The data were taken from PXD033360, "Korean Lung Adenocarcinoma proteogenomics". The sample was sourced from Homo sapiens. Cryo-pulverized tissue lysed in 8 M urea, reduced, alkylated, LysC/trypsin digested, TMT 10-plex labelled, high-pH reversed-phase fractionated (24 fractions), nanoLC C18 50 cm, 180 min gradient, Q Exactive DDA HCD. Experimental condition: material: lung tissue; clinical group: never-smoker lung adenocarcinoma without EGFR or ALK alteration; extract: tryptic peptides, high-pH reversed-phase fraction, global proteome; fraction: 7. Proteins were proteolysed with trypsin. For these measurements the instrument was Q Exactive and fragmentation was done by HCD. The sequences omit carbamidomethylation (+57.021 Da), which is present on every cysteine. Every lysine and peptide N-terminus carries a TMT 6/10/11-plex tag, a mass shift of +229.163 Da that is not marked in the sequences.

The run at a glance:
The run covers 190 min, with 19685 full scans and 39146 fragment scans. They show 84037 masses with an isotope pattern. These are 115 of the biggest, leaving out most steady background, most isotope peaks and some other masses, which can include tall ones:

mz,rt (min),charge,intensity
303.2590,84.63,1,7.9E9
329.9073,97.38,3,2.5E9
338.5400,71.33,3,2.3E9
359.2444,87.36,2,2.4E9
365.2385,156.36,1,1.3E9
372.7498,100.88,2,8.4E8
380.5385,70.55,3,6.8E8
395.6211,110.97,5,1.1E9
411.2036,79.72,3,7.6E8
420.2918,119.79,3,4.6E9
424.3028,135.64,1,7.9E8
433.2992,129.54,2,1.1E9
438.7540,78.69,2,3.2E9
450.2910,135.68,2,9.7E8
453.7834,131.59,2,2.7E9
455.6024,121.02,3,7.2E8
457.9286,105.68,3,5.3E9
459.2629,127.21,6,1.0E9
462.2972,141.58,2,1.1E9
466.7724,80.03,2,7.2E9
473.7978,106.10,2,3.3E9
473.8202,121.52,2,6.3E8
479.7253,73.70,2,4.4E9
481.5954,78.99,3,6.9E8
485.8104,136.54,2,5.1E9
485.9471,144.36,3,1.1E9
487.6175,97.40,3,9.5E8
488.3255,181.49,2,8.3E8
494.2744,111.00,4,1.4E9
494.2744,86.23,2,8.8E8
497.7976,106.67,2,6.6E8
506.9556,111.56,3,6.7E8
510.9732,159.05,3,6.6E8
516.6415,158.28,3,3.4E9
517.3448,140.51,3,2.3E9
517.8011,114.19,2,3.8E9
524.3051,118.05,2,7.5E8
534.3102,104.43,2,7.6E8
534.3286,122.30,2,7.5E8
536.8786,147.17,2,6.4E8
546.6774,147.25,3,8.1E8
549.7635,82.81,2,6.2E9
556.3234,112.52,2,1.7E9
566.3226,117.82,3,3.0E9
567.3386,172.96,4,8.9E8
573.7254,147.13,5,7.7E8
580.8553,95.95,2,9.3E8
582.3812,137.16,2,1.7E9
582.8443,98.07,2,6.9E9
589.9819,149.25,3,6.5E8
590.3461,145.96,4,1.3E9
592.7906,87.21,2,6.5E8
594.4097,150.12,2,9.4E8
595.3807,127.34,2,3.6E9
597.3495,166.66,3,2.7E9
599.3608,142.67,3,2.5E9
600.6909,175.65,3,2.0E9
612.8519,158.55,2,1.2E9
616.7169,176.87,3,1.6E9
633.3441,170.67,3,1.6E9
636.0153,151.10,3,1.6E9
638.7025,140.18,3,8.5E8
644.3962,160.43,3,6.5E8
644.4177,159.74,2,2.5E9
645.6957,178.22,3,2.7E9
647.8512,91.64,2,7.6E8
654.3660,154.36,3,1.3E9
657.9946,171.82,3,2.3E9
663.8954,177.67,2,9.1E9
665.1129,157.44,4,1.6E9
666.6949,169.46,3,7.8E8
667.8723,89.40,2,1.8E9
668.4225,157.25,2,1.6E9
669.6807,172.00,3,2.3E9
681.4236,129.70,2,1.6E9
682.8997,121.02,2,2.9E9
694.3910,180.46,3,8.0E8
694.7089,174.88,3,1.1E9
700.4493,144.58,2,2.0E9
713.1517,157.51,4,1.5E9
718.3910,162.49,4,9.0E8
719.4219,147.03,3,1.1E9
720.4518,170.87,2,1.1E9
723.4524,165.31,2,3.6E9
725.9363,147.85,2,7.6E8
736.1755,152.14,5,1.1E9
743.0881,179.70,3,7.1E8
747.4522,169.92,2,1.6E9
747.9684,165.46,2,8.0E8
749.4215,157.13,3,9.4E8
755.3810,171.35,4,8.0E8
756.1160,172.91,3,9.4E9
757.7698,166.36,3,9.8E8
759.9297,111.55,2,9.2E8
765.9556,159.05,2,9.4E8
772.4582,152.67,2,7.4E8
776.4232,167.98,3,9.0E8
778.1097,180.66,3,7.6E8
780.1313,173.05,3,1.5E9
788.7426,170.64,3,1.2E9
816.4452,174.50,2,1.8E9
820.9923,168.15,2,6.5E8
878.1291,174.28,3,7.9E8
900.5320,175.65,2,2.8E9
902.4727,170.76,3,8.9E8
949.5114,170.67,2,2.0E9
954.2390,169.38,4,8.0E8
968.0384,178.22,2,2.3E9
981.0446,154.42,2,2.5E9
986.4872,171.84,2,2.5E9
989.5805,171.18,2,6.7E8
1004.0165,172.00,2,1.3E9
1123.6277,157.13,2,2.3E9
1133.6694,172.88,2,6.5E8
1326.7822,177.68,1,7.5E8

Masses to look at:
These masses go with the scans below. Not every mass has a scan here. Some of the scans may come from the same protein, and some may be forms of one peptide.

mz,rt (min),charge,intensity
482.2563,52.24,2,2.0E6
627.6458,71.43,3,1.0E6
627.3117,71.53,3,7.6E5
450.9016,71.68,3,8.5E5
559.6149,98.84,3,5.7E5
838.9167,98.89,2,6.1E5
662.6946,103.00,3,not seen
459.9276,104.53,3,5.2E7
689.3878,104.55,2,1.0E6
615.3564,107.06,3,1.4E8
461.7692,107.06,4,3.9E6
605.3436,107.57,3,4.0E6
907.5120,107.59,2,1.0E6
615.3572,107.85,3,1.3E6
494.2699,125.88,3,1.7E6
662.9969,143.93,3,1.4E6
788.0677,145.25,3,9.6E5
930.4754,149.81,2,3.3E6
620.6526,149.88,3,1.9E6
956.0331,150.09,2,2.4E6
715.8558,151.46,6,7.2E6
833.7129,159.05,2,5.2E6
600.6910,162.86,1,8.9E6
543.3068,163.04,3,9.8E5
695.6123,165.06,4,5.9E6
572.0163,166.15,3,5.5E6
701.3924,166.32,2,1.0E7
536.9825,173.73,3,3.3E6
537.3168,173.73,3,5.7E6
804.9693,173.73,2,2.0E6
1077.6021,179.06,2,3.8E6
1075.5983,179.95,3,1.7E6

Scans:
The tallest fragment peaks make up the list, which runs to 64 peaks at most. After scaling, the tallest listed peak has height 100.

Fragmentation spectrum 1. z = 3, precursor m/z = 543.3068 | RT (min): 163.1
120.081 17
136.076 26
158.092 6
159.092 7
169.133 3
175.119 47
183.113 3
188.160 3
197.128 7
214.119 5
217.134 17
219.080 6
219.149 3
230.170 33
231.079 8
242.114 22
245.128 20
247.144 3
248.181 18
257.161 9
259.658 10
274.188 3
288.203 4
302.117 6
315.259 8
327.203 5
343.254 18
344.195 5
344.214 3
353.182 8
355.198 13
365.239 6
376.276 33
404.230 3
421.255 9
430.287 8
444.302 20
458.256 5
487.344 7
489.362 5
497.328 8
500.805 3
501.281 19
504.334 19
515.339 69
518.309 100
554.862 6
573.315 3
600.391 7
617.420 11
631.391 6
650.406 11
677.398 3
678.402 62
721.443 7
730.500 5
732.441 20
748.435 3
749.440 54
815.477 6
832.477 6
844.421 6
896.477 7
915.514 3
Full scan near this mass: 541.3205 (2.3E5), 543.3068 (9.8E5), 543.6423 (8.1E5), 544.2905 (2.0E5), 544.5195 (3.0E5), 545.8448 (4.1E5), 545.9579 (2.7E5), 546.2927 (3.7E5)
What it could be:
#1 LTAYAM(+15.99)TIPFVR [0.99]
Source protein: Trifunctional enzyme subunit alpha, mitochondrial (HADHA, P40939)
Assigned peaks:
y_4: 518.309
b_3: 515.339
b_4: 678.402
b_5: 749.440
y_1: 175.119
intact tag: 230.170
imm Y: 136.076
b_2: 444.302
y_6: 732.441
internal-PF: 245.128
y_4-17: 501.281
b_1: 343.254
imm F: 120.081
internal-PF-28: 217.134
a_4: 650.406
y_4^2+: 259.658
y_2-17: 257.161
y_3: 421.255
b_3-18: 497.328
a_1: 315.259
a_5: 721.443
a_3: 487.344
b_6: 896.477
internal-AM(+15.99): 219.080
b_6-64: 832.477
y_7-64: 815.477
y_1-17: 158.092
y_5: 631.391
internal-PFV: 344.195
internal-FV: 247.144
internal-FV-28: 219.149
y_3-17: 404.230
y_2: 274.188

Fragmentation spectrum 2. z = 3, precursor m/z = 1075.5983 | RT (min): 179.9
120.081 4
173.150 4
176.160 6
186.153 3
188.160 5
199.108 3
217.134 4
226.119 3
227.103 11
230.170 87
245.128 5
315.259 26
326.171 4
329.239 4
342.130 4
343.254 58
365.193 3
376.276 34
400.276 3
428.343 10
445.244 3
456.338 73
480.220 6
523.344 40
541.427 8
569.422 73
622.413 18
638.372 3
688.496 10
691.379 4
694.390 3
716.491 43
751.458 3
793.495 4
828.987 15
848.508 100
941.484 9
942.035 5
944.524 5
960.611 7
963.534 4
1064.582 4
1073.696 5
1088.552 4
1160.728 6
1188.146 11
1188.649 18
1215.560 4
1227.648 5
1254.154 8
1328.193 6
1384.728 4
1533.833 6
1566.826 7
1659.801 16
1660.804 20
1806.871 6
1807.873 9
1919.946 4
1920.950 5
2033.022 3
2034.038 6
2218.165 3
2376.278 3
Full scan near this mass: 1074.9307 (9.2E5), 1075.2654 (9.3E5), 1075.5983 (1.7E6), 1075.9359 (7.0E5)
What it could be:
#1 LLLFPFLSPQRDPEIYTDPEVFK isolated at M+2 [0.99]
Source protein: Prostacyclin synthase (PTGIS, Q16647)
Assigned peaks:
y_5: 848.508
intact tag: 230.170
b_2: 456.338
b_3: 569.422
b_1: 343.254
b_4: 716.491
y_2: 523.344
y_1: 376.276
a_1: 315.259
b_18^2+ isotope: 1188.649
y_3: 622.413
b_12^2+: 828.987
internal-PE: 227.103
b_18^2+: 1188.146
a_4: 688.496
a_2: 428.343
y_19^2+: 1254.154
a_3: 541.427
y_11: 1566.826
b_6: 960.611
b_8: 1160.728
internal-FP: 245.128
b_7: 1073.696
b_14^2+: 942.035
y_8: 1227.648
y_6: 963.534
imm F: 120.081
internal-PEV: 326.171
internal-DPE: 342.130
internal-FP-28: 217.134
y_7: 1064.582
y_4: 751.458
internal-PE-28: 199.108
internal-PQ: 226.119
internal-PFLS: 445.244

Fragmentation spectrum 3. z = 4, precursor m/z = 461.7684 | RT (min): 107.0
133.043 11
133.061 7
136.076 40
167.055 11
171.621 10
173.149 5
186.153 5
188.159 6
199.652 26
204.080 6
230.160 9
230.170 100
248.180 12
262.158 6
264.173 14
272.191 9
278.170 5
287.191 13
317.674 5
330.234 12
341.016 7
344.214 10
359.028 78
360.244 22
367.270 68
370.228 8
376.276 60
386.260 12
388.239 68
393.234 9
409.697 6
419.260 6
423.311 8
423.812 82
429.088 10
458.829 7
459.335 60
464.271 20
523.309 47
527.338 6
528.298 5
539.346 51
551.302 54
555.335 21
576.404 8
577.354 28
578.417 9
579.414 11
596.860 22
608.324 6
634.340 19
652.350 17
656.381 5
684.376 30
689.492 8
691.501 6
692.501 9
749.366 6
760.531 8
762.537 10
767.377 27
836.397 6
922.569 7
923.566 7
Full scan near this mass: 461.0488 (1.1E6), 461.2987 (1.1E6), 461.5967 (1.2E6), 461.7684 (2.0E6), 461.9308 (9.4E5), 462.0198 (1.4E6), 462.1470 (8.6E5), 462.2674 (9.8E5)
What it could be:
#1 GTYTDCAIKK [0.99]
Source protein: Collagen alpha-1(VI) chain (COL6A1, P12109)
Assigned peaks:
intact tag: 230.170
y_3^2+: 423.812
b_2: 388.239
y_2^2+: 367.270
y_4^2+: 459.335
y_1: 376.276
b_3: 551.302
y_5^2+: 539.346
a_3: 523.309
imm Y: 136.076
b_5: 767.377
y_6^2+: 596.860
a_2: 360.244
b_4-18: 634.340
b_4: 652.350
b_1: 287.191
imm C(cam): 133.043
b_2-18: 370.228
b_5-18: 749.366

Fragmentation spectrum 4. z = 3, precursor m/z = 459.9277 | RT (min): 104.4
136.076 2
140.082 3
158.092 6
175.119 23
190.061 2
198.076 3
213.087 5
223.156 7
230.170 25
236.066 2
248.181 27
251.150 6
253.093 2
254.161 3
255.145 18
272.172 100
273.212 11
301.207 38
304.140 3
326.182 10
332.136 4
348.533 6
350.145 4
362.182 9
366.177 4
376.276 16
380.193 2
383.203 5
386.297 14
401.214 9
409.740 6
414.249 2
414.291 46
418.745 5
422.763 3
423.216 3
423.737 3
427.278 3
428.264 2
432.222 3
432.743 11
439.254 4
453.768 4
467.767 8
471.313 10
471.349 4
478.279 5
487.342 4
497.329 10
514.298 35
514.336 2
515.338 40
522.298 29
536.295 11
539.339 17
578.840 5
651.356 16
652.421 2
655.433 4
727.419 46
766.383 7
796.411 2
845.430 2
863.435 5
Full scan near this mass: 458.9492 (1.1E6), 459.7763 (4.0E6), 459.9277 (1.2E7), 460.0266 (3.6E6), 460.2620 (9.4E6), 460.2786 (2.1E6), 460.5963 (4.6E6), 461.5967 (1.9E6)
What it could be:
#1 AITPDHLEPR [0.99]
Source protein: Collagen alpha-1(VI) chain (COL6A1, P12109)
Assigned peaks:
y_2: 272.172
b_2: 414.291
b_5: 727.419
b_3: 515.338
b_1: 301.207
y_4: 514.298
intact tag: 230.170
y_1: 175.119
y_2-17: 255.145
y_5: 651.356
a_2: 386.297
b_6^2+: 432.743
a_1: 273.212
y_5^2+: 326.182
b_3-18: 497.329
y_3: 401.214
internal-HLE-18: 362.182
y_6: 766.383
internal-HL-28: 223.156
y_1-17: 158.092
internal-HL: 251.150
y_7: 863.435
internal-PD: 213.087
y_3-18: 383.203
internal-PDH: 350.145
internal-DHL: 366.177
a_3: 487.342
y_2-18: 254.161
y_7-18^2+: 423.216
b_6-18^2+: 423.737
y_7^2+: 432.222
internal-DH: 253.093
y_7-18: 845.430
internal-HLE: 380.193

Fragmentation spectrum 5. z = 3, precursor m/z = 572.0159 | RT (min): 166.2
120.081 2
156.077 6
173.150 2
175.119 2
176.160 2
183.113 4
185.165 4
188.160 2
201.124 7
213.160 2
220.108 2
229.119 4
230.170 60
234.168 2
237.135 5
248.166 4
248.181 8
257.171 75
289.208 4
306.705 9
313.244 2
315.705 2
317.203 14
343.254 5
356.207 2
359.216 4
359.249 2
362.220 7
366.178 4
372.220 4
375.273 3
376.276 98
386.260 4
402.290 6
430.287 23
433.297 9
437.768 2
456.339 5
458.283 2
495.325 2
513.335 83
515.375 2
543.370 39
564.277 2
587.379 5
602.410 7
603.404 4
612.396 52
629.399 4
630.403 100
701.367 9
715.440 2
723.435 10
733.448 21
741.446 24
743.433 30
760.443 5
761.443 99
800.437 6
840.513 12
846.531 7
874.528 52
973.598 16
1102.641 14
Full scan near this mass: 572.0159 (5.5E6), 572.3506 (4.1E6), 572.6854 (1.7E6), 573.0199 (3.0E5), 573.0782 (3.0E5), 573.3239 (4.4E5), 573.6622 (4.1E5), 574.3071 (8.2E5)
What it could be:
#1 SLLSMLVEVHK [0.99]
Source protein: Carboxypeptidase D (CPD, O75976)
Assigned peaks:
b_4: 630.403
b_5: 761.443
y_1: 376.276
y_2: 513.335
y_2^2+: 257.171
intact tag: 230.170
b_6: 874.528
b_3: 543.370
b_5-18: 743.433
y_4: 741.446
b_2: 430.287
a_5: 733.448
b_7: 973.598
b_8: 1102.641
b_1: 317.203
y_5: 840.513
y_4-18: 723.435
y_3^2+: 306.705
a_4: 602.410
a_6: 846.531
internal-LS: 201.124
y_4-18^2+: 362.220
a_2: 402.290
internal-VH: 237.135
internal-LV-28: 185.165
internal-VE: 229.119
internal-EVH: 366.178
internal-LS-18: 183.113
a_1: 289.208
a_3: 515.375
internal-LV: 213.160
y_1-17: 359.249
y_2-18: 495.325

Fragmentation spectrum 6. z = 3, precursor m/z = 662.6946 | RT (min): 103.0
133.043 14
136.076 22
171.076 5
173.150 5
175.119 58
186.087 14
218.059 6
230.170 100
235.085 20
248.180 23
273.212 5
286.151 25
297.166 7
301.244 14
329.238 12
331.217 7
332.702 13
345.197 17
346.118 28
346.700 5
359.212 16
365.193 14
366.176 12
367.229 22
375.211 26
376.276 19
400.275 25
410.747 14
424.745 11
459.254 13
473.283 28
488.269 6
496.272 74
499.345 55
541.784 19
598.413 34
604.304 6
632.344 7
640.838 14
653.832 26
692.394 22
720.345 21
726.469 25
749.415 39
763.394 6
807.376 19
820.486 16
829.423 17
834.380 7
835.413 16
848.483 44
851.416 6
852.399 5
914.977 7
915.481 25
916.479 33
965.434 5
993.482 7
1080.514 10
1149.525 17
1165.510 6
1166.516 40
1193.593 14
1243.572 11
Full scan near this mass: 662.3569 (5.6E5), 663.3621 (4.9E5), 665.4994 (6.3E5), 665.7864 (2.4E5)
What it could be:
#1 VAVVQYSGTGQQRPE(-18.01)R [0.40]
Source protein: Collagen alpha-1(VI) chain (COL6A1, P12109), if the peptide is right
Assigned peaks:
intact tag: 230.170
y_1: 175.119
b_3: 499.345
b_4: 598.413
b_2: 400.275
y_2: 286.151
b_5: 726.469
imm Y: 136.076
y_15^2+: 829.423
y_7-17: 835.413
a_1: 301.244
y_3-18: 365.193
y_3-17: 366.176
b_1: 329.238
y_11-17: 1243.572
y_10-17: 1080.514
y_9-17: 993.482

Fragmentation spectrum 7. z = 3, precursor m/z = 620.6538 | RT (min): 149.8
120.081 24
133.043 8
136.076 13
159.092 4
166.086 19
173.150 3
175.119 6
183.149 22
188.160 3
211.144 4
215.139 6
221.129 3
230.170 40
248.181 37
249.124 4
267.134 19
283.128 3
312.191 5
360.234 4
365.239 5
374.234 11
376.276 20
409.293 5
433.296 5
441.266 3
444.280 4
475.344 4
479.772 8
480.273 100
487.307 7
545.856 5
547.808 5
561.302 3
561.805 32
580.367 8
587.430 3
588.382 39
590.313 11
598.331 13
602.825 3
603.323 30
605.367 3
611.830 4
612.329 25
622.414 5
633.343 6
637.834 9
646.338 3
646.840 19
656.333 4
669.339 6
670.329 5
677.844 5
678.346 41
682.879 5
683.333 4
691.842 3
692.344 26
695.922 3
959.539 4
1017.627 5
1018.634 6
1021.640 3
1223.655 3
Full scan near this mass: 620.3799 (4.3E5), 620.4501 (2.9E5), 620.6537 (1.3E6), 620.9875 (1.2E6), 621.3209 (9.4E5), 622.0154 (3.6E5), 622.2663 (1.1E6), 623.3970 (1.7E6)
What it could be:
#1 KCPDYTCPITF [0.99]
Source protein: Collagen alpha-1(VI) chain (COL6A1, P12109)
Assigned peaks:
b_4^2+: 480.273
intact tag: 230.170
b_5^2+: 561.805
b_6-18^2+: 603.323
b_7^2+: 692.344
b_6^2+: 612.329
imm F: 120.081
internal-PI-28: 183.149
y_1: 166.086
y_2: 267.134
imm Y: 136.076
b_2^2+: 374.234
imm C(cam): 133.043
internal-IT: 215.139
internal-PIT: 312.191
internal-PI: 211.144
b_4: 959.539
b_7-18^2+: 683.333
y_2-18: 249.124
b_1: 587.430
b_6: 1223.655

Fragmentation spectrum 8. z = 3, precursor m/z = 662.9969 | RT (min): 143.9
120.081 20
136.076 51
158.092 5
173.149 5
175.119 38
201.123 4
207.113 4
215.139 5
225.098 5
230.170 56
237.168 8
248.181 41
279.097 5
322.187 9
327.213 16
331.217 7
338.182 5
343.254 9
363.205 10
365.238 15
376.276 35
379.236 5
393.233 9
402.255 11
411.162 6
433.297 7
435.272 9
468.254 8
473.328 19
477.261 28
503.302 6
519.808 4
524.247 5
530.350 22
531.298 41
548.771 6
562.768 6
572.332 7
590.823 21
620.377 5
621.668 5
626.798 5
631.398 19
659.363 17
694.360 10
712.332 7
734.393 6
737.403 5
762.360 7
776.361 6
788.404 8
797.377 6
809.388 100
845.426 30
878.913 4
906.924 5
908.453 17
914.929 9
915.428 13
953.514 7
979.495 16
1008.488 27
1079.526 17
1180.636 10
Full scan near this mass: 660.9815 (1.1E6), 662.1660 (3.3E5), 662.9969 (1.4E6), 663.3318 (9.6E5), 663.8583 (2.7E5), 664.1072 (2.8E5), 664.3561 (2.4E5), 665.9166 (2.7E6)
What it could be:
#1 TAEYDVAYGESHLFR [0.99]
Source protein: Collagen alpha-1(VI) chain (COL6A1, P12109)
Assigned peaks:
b_5: 809.388
intact tag: 230.170
imm Y: 136.076
b_3: 531.298
y_1: 175.119
y_7: 845.426
y_8: 1008.488
imm F: 120.081
y_9: 1079.526
y_5: 659.363
b_6: 908.453
b_7: 979.495
b_2: 402.255
b_4: 694.360
y_3: 435.272
y_2: 322.187
y_6: 788.404
b_1: 331.217
y_4: 572.332
internal-GESH: 411.162
a_3: 503.302
y_1-17: 158.092
internal-YD: 279.097
internal-SH: 225.098
internal-SHL: 338.182

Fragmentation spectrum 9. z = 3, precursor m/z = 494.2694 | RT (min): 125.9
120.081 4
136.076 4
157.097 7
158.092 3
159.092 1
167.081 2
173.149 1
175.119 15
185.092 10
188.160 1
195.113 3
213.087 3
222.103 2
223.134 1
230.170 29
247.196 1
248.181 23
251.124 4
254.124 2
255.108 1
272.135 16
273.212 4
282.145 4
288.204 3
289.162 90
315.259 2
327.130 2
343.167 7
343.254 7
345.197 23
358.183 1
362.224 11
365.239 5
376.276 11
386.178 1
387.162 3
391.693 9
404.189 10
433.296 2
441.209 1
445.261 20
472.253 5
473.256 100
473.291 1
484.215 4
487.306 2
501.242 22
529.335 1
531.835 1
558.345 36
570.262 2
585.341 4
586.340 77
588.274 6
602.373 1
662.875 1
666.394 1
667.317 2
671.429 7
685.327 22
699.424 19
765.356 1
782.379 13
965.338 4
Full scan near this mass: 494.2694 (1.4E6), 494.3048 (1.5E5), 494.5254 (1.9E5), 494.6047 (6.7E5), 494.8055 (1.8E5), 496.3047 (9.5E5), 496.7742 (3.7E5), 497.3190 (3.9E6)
What it could be:
#1 DQLLPPSPN(+0.98)NR [0.99]
Source protein: Collagen alpha-1(VI) chain (COL6A1, P12109)
Assigned peaks:
b_2: 473.256
y_2: 289.162
b_3: 586.340
a_3: 558.345
intact tag: 230.170
b_1: 345.197
y_4: 501.242
y_6: 685.327
a_2: 445.261
b_4: 699.424
y_2-17: 272.135
y_1: 175.119
y_7: 782.379
y_3: 404.189
internal-PS: 185.092
y_7^2+: 391.693
a_4: 671.429
internal-PS-28: 157.097
y_6^2+: 343.167
y_5: 588.274
internal-PPS: 282.145
y_4^2+: 251.124
y_4-17: 484.215
y_3-17: 387.162
internal-PN(+0.98): 213.087
y_1-17: 158.092
internal-PP: 195.113
y_6-18: 667.317
internal-PN(+0.98)N: 327.130
y_5-18: 570.262
internal-PS-18: 167.081
y_7-17: 765.356
y_3-18: 386.178

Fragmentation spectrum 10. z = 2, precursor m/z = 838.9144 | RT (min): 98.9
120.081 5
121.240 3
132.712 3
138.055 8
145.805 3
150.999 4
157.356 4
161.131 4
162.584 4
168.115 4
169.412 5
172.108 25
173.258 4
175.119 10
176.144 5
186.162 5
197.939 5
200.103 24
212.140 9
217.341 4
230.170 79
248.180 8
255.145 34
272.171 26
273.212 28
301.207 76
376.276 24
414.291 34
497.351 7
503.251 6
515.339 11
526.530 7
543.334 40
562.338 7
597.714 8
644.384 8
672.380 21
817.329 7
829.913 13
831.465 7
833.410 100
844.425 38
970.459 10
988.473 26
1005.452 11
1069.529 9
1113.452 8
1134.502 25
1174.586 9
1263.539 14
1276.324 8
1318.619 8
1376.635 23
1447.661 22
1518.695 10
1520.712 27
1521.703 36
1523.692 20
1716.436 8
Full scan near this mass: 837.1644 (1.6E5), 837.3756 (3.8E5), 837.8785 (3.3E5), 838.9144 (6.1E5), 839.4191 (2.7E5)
What it could be:
#1 ALEEGDGSVSGSSPR [0.99]
Source protein: Formin-binding protein 4 (FNBP4, Q8N3X1)
Assigned peaks:
y_9: 833.410
intact tag: 230.170
b_1: 301.207
b_3: 543.334
b_6: 844.425
b_2: 414.291
y_2-17: 255.145
a_1: 273.212
b_8: 988.473
y_2: 272.171
y_12: 1134.502
y_14: 1376.635
b_4: 672.380
y_13: 1263.539
precursor-18^2+: 829.913
y_11: 1005.452
a_3: 515.339
b_8-18: 970.459
y_1: 175.119
b_9-18: 1069.529
b_10: 1174.586
b_12: 1318.619
a_4: 644.384
y_5: 503.251

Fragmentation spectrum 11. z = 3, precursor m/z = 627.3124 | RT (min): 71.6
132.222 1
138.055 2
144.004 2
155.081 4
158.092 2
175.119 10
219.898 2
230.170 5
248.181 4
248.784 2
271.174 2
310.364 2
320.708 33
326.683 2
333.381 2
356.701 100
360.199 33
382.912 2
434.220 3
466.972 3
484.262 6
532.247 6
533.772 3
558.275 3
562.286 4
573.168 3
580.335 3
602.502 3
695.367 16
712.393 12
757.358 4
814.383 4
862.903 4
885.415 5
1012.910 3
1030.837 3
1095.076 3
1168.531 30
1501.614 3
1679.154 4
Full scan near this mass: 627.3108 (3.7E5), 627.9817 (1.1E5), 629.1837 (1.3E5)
What it could be:
#1 GPRGDPGEAGPQGDQGR [0.90]
Source protein: Collagen alpha-1(VI) chain (COL6A1, P12109)
Assigned peaks:
b_5^2+: 356.701
y_3: 360.199
y_12: 1168.531
b_5-17: 695.367
b_5: 712.393
y_1: 175.119
y_5: 532.247
y_9: 885.415
intact tag: 230.170
y_8: 814.383
internal-PG: 155.081
y_7: 757.358
b_10^2+: 562.286
b_9^2+: 533.772
b_4-17: 580.335
y_1-17: 158.092

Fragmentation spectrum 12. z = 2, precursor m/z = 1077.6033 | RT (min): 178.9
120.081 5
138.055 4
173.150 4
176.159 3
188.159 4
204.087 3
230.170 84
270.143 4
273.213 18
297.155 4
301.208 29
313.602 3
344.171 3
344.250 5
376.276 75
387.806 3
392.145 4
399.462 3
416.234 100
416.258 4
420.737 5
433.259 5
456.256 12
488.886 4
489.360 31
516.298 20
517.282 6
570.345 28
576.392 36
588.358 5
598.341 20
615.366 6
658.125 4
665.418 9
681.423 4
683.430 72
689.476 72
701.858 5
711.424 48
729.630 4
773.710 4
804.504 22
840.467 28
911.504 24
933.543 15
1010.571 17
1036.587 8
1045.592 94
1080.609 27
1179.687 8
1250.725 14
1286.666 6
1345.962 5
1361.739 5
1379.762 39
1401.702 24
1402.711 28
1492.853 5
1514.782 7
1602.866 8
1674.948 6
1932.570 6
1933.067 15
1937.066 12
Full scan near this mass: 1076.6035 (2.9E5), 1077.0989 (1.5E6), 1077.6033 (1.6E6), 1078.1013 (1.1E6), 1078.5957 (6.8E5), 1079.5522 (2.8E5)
What it could be:
#1 ADM(+15.99)VIEAVFEDLSLK [0.90]
Source protein: Trifunctional enzyme subunit alpha, mitochondrial (HADHA, P40939)
Assigned peaks:
b_2: 416.234
precursor-64^2+: 1045.592
intact tag: 230.170
y_1: 376.276
y_4: 689.476
b_5-64: 711.424
y_10: 1379.762
y_3: 576.392
y_2: 489.360
b_1: 301.208
b_6-64: 840.467
b_11-64 isotope: 1402.711
y_7: 1080.609
b_11-64: 1401.702
b_7-64: 911.504
y_5: 804.504
b_4-64: 598.341
a_1: 273.213
b_8-64: 1010.571
y_6: 933.543
y_9: 1250.725
y_8: 1179.687
y_13-64: 1674.948
y_11: 1492.853
imm F: 120.081
internal-FED: 392.145

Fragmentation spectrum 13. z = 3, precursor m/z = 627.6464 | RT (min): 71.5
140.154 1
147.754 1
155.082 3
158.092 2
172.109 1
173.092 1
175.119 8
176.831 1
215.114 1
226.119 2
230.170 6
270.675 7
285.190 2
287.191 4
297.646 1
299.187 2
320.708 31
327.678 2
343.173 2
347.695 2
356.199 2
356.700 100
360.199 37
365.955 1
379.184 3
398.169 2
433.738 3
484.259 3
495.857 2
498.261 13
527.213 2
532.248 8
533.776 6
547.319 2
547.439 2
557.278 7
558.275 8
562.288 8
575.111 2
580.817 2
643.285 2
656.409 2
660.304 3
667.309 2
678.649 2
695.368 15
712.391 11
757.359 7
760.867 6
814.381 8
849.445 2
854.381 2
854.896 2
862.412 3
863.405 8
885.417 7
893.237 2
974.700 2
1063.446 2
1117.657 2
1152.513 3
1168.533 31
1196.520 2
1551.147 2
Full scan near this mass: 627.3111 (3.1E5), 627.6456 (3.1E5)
What it could be:
#1 GPRGDPGEAGPQGDQGR isolated at M+1 [0.99]
Source protein: Collagen alpha-1(VI) chain (COL6A1, P12109)
Assigned peaks:
b_5^2+: 356.700
y_3: 360.199
y_12: 1168.533
b_5-17: 695.368
b_8^2+: 498.261
b_5: 712.391
y_1: 175.119
y_8: 814.381
y_5: 532.248
b_10^2+: 562.288
y_9: 885.417
y_7: 757.359
b_3^2+: 270.675
b_9^2+: 533.776
b_14^2+: 760.867
intact tag: 230.170
b_1: 287.191
y_7^2+: 379.184
y_6: 660.304
internal-PG: 155.082
b_7^2+: 433.738
b_7-17: 849.445
y_6-17: 643.285
y_1-17: 158.092
b_5-18^2+: 347.695
b_4^2+: 299.187
y_3-17: 343.173
internal-PQ: 226.119
internal-PQGD: 398.169
y_2-17: 215.114

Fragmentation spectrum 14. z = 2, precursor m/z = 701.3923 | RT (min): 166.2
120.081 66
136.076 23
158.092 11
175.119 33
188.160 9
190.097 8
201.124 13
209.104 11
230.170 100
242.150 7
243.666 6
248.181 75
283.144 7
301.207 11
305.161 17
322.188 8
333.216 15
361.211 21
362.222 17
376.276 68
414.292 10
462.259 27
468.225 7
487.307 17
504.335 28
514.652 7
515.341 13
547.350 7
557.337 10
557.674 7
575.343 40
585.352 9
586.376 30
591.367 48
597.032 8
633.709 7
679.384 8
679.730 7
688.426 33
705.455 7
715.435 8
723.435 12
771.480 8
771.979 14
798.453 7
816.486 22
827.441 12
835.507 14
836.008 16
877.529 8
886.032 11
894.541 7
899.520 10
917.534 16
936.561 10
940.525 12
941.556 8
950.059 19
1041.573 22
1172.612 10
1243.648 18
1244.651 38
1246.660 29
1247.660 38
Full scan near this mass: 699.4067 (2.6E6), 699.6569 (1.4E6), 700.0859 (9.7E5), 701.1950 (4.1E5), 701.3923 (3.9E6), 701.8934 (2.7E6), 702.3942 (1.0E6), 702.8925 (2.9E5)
What it could be:
#1 MTILQTYFR [0.99]
Source protein: V-type proton ATPase subunit G 1 (ATP6V1G1, O75348)
Assigned peaks:
intact tag: 230.170
imm F: 120.081
b_3: 575.343
b_4: 688.426
y_1: 175.119
b_2: 462.259
imm Y: 136.076
b_5: 816.486
y_8: 1041.573
b_1: 361.211
y_2-17: 305.161
b_6: 917.534
a_1: 333.216
y_6: 827.441
y_7: 940.525
y_1-17: 158.092
b_3-18: 557.337
b_6-18: 899.520
y_2: 322.188
a_3: 547.350
y_3-17: 468.225

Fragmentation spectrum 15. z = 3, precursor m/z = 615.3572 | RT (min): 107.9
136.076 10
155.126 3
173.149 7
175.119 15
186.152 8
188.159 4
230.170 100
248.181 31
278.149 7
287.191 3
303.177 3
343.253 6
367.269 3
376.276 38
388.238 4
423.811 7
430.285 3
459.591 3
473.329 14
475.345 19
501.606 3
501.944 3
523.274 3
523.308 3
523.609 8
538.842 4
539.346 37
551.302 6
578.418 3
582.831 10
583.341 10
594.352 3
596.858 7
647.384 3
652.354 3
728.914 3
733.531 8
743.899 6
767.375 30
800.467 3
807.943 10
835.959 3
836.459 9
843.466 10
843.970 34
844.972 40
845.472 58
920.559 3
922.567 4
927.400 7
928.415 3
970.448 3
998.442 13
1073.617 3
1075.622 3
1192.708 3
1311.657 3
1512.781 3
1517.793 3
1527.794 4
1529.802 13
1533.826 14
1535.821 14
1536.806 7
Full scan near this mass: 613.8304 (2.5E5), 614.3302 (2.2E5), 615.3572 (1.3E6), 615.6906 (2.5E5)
Same neutral mass as scan 3, at another charge. Recurring here: that scan's b_3, b_4, b_5, y_1, y_2^2+, y_3^2+, y_5^2+ and y_6^2+.
What it could be:
#1 GTYTDCAIKK [0.99]
Source protein: Collagen alpha-1(VI) chain (COL6A1, P12109)
Assigned peaks:
intact tag: 230.170
y_1: 376.276
y_5^2+: 539.346
b_5: 767.375
b_7: 998.442
imm Y: 136.076
y_2: 733.531
y_3^2+: 423.811
b_6: 927.400
y_6^2+: 596.858
b_3: 551.302
b_2: 388.238
b_1: 287.191
y_2^2+: 367.269
y_7^2+: 647.384
a_7: 970.448
a_3: 523.308
y_8^2+: 728.914
y_6: 1192.708
b_4: 652.354

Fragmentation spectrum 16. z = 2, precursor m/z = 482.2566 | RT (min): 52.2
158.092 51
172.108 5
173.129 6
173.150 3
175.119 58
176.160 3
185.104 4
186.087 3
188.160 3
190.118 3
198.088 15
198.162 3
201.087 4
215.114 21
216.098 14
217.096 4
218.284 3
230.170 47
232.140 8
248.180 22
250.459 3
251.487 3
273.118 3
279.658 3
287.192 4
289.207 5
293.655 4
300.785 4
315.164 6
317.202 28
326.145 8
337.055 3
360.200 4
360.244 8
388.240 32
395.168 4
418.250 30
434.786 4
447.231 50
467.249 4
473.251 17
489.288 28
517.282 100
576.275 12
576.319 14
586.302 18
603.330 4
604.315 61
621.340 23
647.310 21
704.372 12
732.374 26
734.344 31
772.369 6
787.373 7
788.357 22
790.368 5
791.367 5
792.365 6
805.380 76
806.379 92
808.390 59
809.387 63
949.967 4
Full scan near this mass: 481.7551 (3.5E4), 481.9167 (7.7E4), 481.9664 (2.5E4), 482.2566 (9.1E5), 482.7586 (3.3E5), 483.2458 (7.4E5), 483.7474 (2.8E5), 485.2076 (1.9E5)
What it could be:
#1 SAESQGR [0.99]
Source protein: HEAT repeat-containing protein 5B (HEATR5B, Q9P2D3) (or a close relative)
Assigned peaks:
b_3: 517.282
b_4: 604.315
y_1: 175.119
y_1-17: 158.092
y_4: 447.231
intact tag: 230.170
b_2: 388.240
b_1: 317.202
a_3: 489.288
b_5: 732.374
y_2-17: 215.114
y_6: 647.310
b_4-18: 586.302
precursor-18^2+: 473.251
internal-SQ-18: 198.088
internal-SQ: 216.098
a_4: 576.319
y_5: 576.275
y_2: 232.140
a_2: 360.244
b_6-17: 772.369
a_1: 289.207
internal-AE: 201.087
y_3: 360.200
internal-SQG: 273.118
internal-QG: 186.087

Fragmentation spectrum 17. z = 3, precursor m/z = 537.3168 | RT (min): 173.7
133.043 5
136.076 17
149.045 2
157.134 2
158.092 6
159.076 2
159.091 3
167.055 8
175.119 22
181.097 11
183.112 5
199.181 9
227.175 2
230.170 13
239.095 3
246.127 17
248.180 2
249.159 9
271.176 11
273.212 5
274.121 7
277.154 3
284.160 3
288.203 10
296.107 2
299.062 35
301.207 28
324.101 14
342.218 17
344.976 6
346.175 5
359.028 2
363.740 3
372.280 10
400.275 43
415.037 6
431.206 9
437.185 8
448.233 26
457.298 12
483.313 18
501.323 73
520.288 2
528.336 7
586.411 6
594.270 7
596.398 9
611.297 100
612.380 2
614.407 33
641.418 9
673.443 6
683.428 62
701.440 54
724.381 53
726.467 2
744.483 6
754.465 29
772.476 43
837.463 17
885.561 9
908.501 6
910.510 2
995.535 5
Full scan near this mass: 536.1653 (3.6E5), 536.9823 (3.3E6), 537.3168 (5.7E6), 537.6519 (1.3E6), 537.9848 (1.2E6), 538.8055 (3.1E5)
What it could be:
#1 AVTLSALIYCLR isolated at M+1 [0.99]
Source protein: 5-oxoprolinase (OPLAH, O14841)
Assigned peaks:
y_4: 611.297
b_3: 501.323
b_5-18: 683.428
b_5: 701.440
y_5: 724.381
b_6: 772.476
b_2: 400.275
b_4: 614.407
b_6-18: 754.465
b_1: 301.207
y_3: 448.233
y_1: 175.119
b_3-18: 483.313
imm Y: 136.076
internal-CL-28: 246.127
y_6: 837.463
internal-YC: 324.101
intact tag: 230.170
y_2-17: 271.176
y_2: 288.203
a_2: 372.280
b_4-18: 596.398
y_3-17: 431.206
internal-LI-28: 199.181
b_7: 885.561
internal-IY-28: 249.159
internal-IYC: 437.185
y_4-17: 594.270
internal-CL: 274.121
y_7: 908.501
a_6: 744.483
a_4: 586.411
y_1-17: 158.092
a_5: 673.443
y_8: 995.535
a_1: 273.212
imm C(cam): 133.043
internal-IY: 277.154
internal-LI: 227.175
internal-YC-28: 296.107
internal-SA: 159.076

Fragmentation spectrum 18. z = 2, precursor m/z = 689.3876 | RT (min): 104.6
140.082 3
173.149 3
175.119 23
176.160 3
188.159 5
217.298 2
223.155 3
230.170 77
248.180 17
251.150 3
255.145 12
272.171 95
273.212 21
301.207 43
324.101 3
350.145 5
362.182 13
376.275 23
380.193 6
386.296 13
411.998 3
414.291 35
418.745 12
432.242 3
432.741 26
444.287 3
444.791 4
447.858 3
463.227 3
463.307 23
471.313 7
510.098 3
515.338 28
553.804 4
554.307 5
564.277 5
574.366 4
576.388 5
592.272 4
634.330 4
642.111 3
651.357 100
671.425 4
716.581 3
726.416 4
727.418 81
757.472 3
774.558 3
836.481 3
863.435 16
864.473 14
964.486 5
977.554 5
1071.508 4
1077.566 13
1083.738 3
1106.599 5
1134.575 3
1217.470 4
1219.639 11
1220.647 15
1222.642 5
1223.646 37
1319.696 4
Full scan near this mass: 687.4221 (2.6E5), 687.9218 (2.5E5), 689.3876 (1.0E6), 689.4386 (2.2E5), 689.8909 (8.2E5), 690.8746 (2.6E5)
Same neutral mass as scan 4, in a different charge state and at about the same time. The peaks in common include scan 4's b_2, b_3, b_5, b_6^2+, y_1, y_2, y_5 and y_7.
What it could be:
#1 AITPDHLEPR [0.99]
Source protein: Collagen alpha-1(VI) chain (COL6A1, P12109)
Assigned peaks:
y_5: 651.357
y_2: 272.171
b_5: 727.418
intact tag: 230.170
b_1: 301.207
b_2: 414.291
b_3: 515.338
b_6^2+: 432.741
y_1: 175.119
a_1: 273.212
y_7: 863.435
b_6: 864.473
y_9: 1077.566
a_2: 386.296
internal-HLE-18: 362.182
y_2-17: 255.145
internal-HLE: 380.193
internal-PDH: 350.145
b_8: 1106.599
b_8^2+ isotope: 554.307
y_8: 964.486
b_7: 977.554
internal-PDHLE: 592.272
b_8^2+: 553.804
y_5-17: 634.330
a_6: 836.481
internal-PDHL: 463.227
internal-HL: 251.150
internal-HL-28: 223.155

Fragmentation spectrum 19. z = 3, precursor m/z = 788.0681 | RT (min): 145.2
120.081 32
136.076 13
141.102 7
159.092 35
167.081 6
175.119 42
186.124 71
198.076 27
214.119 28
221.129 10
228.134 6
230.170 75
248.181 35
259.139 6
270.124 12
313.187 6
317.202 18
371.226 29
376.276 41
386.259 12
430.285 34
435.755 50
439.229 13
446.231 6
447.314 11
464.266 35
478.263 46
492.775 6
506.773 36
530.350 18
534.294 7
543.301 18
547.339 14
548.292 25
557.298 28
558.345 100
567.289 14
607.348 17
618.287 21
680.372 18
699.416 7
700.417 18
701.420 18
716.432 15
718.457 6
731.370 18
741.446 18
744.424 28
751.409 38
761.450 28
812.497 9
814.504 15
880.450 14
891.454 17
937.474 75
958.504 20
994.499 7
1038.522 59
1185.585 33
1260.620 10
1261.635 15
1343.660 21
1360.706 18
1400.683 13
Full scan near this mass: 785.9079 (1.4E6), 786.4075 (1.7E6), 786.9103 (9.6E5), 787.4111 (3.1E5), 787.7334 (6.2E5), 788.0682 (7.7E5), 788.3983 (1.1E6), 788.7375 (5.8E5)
What it could be:
#1 SLQWM(+15.99)AGGTFTGEALQYTR [0.90]
Source protein: Collagen alpha-1(VI) chain (COL6A1, P12109)
Assigned peaks:
b_3: 558.345
y_8: 937.474
intact tag: 230.170
y_9: 1038.522
y_1: 175.119
y_6: 751.409
imm W: 159.092
b_2: 430.285
y_10: 1185.585
imm F: 120.081
b_4: 744.424
y_12: 1343.660
y_5: 680.372
b_1: 317.202
a_3: 530.350
b_5: 891.454
a_4: 716.432
y_4: 567.289
y_7: 880.450
imm Y: 136.076
y_13: 1400.683
y_3: 439.229
y_2-17: 259.139
internal-ALQ: 313.187

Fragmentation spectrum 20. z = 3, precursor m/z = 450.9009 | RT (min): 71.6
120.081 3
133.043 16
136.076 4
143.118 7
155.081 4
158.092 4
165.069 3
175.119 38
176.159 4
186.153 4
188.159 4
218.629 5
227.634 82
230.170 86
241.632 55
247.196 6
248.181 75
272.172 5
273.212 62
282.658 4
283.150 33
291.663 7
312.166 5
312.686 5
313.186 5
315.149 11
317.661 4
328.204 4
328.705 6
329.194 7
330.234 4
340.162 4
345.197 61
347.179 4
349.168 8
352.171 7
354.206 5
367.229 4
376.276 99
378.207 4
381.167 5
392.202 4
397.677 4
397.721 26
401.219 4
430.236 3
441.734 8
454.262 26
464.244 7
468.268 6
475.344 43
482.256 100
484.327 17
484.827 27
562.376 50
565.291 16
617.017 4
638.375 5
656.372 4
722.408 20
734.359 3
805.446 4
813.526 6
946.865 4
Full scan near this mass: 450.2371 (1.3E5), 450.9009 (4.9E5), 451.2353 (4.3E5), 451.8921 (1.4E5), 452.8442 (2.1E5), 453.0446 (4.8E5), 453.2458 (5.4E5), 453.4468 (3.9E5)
What it could be:
#1 DHM(+15.99)CSVK [0.99]
Source protein: Prostacyclin synthase (PTGIS, Q16647)
Assigned peaks:
b_2: 482.256
y_1: 376.276
intact tag: 230.170
b_1: 345.197
b_2^2+: 241.632
y_3: 562.376
y_2: 475.344
a_2: 454.262
y_4: 722.408
b_3-64: 565.291
imm C(cam): 133.043
b_3^2+: 315.149
b_2-18: 464.244
y_5-64: 805.446

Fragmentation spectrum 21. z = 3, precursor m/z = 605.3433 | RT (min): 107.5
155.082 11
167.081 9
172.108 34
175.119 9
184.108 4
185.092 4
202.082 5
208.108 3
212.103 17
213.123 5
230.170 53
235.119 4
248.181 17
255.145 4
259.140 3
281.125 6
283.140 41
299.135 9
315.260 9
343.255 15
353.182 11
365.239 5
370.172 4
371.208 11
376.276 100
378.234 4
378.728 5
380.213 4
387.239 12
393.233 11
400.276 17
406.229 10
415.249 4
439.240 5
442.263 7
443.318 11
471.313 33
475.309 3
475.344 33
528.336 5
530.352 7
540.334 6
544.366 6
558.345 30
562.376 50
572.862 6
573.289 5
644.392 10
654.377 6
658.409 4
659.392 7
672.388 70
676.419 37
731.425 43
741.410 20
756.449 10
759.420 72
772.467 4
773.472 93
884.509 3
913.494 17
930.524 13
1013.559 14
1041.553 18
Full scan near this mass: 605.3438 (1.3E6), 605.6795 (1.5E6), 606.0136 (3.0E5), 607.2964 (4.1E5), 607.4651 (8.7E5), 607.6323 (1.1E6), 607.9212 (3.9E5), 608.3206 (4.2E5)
What it could be:
#1 LGASNSPGQPNSVK [0.99]
Source protein: RNA-binding protein 25 (RBM25, P49756)
Assigned peaks:
y_1: 376.276
y_5: 773.472
b_6: 759.420
b_5: 672.388
intact tag: 230.170
y_3: 562.376
a_6: 731.425
internal-PGQ: 283.140
y_4: 676.419
y_2: 475.344
b_3: 471.313
b_4: 558.345
b_6-18: 741.410
b_9: 1041.553
internal-PN: 212.103
b_8: 913.494
b_2: 400.276
b_1: 343.255
a_9: 1013.559
y_5^2+: 387.239
a_3: 443.318
internal-PG: 155.082
a_5: 644.392
y_5-17: 756.449
internal-NSP: 299.135
a_1: 315.260
internal-SP-18: 167.081
y_6-18^2+: 442.263
y_4-17: 659.392
a_4: 530.352
internal-NSP-18: 281.125
b_5-18: 654.377
b_4-18: 540.334
y_3-18: 544.366
internal-SN: 202.082
y_5-17^2+: 378.728
internal-PN-28: 184.108
y_5-18^2+: 378.234
internal-SP: 185.092
internal-SPGQ: 370.172
y_4-18: 658.409
y_6-17: 884.509

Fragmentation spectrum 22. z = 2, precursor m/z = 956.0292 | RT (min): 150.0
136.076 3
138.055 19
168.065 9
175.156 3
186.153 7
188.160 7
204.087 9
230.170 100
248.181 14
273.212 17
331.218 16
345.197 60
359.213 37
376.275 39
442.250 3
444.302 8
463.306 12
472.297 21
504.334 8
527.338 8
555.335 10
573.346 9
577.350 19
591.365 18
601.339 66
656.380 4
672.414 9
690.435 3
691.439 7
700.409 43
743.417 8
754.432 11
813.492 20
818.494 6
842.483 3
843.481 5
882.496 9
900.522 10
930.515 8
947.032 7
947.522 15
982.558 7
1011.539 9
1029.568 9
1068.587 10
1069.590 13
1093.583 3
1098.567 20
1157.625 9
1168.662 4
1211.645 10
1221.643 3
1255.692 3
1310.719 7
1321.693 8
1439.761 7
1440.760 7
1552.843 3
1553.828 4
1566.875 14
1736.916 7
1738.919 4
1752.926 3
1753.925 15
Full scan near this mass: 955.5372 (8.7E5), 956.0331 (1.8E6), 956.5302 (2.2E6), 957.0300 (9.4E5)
What it could be:
#1 ELEVLSEQYSQK [0.99]
Source protein: Myosin phosphatase Rho-interacting protein (MPRIP, Q6WCQ1)
Assigned peaks:
intact tag: 230.170
b_3: 601.339
b_4: 700.409
y_1: 376.275
b_1: 359.213
b_2: 472.297
b_5: 813.492
y_7: 1098.567
y_3: 591.365
a_1: 331.218
precursor-17^2+: 947.522
y_4: 754.432
b_6: 900.522
y_8: 1211.645
y_5: 882.496
a_3: 573.346
y_6: 1011.539
a_4: 672.414
b_7: 1029.568
b_8: 1157.625
y_2: 504.334
a_2: 444.302
y_10 isotope: 1440.760
y_10: 1439.761
precursor-18^2+: 947.032
y_9: 1310.719
y_11: 1552.843
imm Y: 136.076

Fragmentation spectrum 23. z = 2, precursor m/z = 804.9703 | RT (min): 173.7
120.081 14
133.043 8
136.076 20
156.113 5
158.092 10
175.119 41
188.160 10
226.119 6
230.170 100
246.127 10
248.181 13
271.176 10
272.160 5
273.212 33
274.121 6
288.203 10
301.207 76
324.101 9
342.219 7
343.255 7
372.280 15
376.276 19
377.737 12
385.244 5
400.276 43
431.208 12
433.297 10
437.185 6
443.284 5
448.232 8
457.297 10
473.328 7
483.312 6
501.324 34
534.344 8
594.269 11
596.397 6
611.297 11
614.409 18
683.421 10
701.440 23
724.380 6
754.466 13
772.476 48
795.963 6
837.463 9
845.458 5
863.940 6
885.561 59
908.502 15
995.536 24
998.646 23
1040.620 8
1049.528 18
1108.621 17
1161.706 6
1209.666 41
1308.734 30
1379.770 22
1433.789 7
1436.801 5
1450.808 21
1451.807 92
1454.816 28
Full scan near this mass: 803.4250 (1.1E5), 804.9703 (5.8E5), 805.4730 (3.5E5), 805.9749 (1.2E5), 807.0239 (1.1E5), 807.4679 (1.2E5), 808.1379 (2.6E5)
What it could be:
#1 AVTLSALIYCLR [0.99]
Source protein: 5-oxoprolinase (OPLAH, O14841)
Assigned peaks:
intact tag: 230.170
b_1: 301.207
b_7: 885.561
b_6: 772.476
b_2: 400.276
y_1: 175.119
y_10: 1209.666
b_3: 501.324
a_1: 273.212
y_11: 1308.734
y_8: 995.536
b_8: 998.646
b_5: 701.440
imm Y: 136.076
b_4: 614.409
y_9: 1108.621
y_7: 908.502
a_2: 372.280
b_6-18: 754.466
y_3-17: 431.208
y_4-17: 594.269
y_4: 611.297
internal-CL-28: 246.127
y_2: 288.203
y_2-17: 271.176
y_1-17: 158.092
y_6: 837.463
internal-YC: 324.101
y_3: 448.232
imm C(cam): 133.043
a_3: 473.328
b_4-18: 596.397
internal-IYC: 437.185
internal-CL: 274.121
b_3-18: 483.312
b_9: 1161.706
y_5: 724.380
precursor-18^2+: 795.963
internal-LSAL: 385.244
internal-LSA: 272.160

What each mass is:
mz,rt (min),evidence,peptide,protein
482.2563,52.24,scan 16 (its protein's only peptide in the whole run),SAESQGR,HEATR5B (or a close relative) (rests on one peptide)
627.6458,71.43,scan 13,GPRGDPGEAGPQGDQGR isolated at M+1,COL6A1
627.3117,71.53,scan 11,GPRGDPGEAGPQGDQGR,COL6A1
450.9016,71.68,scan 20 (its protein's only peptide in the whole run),DHM(+15.99)CSVK,PTGIS (rests on one peptide)
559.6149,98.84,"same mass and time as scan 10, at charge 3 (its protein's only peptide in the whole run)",ALEEGDGSVSGSSPR,FNBP4 (rests on one peptide)
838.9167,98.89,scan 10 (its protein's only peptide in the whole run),ALEEGDGSVSGSSPR,FNBP4 (rests on one peptide)
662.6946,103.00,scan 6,VAVVQYSGTGQQRPE(-18.01)R (only a guess),"COL6A1, if the peptide is right"
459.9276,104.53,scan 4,AITPDHLEPR,COL6A1
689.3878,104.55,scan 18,AITPDHLEPR,COL6A1
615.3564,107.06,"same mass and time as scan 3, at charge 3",GTYTDCAIKK,COL6A1
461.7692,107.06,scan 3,GTYTDCAIKK,COL6A1
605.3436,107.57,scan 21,LGASNSPGQPNSVK,RBM25
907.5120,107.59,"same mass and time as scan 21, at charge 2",LGASNSPGQPNSVK,RBM25
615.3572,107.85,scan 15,GTYTDCAIKK,COL6A1
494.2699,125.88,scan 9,DQLLPPSPN(+0.98)NR,COL6A1
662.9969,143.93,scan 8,TAEYDVAYGESHLFR,COL6A1
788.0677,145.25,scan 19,SLQWM(+15.99)AGGTFTGEALQYTR,COL6A1
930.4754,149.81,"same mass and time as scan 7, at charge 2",KCPDYTCPITF,COL6A1
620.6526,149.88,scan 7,KCPDYTCPITF,COL6A1
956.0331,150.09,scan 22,ELEVLSEQYSQK,MPRIP
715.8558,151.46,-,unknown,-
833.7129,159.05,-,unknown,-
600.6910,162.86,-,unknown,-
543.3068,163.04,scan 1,LTAYAM(+15.99)TIPFVR,HADHA
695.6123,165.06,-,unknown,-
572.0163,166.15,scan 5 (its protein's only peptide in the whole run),SLLSMLVEVHK,CPD (rests on one peptide)
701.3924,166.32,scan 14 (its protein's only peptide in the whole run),MTILQTYFR,ATP6V1G1 (rests on one peptide)
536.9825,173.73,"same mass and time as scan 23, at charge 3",AVTLSALIYCLR,OPLAH
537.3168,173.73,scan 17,AVTLSALIYCLR isolated at M+1,OPLAH
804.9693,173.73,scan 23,AVTLSALIYCLR,OPLAH
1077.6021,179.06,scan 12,ADM(+15.99)VIEAVFEDLSLK,HADHA
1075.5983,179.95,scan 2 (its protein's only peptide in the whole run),LLLFPFLSPQRDPEIYTDPEVFK isolated at M+2,PTGIS (rests on one peptide)

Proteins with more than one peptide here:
- Scans 1 and 12: 2 peptides of Trifunctional enzyme subunit alpha, mitochondrial (HADHA, P40939). These scans cover residues 268-279 and 441-455 of its 763 residues.
- Scans 2 and 20: 2 peptides of Prostacyclin synthase (PTGIS, Q16647). These scans cover residues 228-234 and 383-405 of its 500 residues.
- Scans 3, 4, 7, 8, 9, 11, 13, 15, 18 and 19: 7 peptides of Collagen alpha-1(VI) chain (COL6A1, P12109). These scans cover residues 126-135, 190-199, 440-456, 693-722, 814-824 and 991-1005 of its 1028 residues. Scan 6 may belong here too.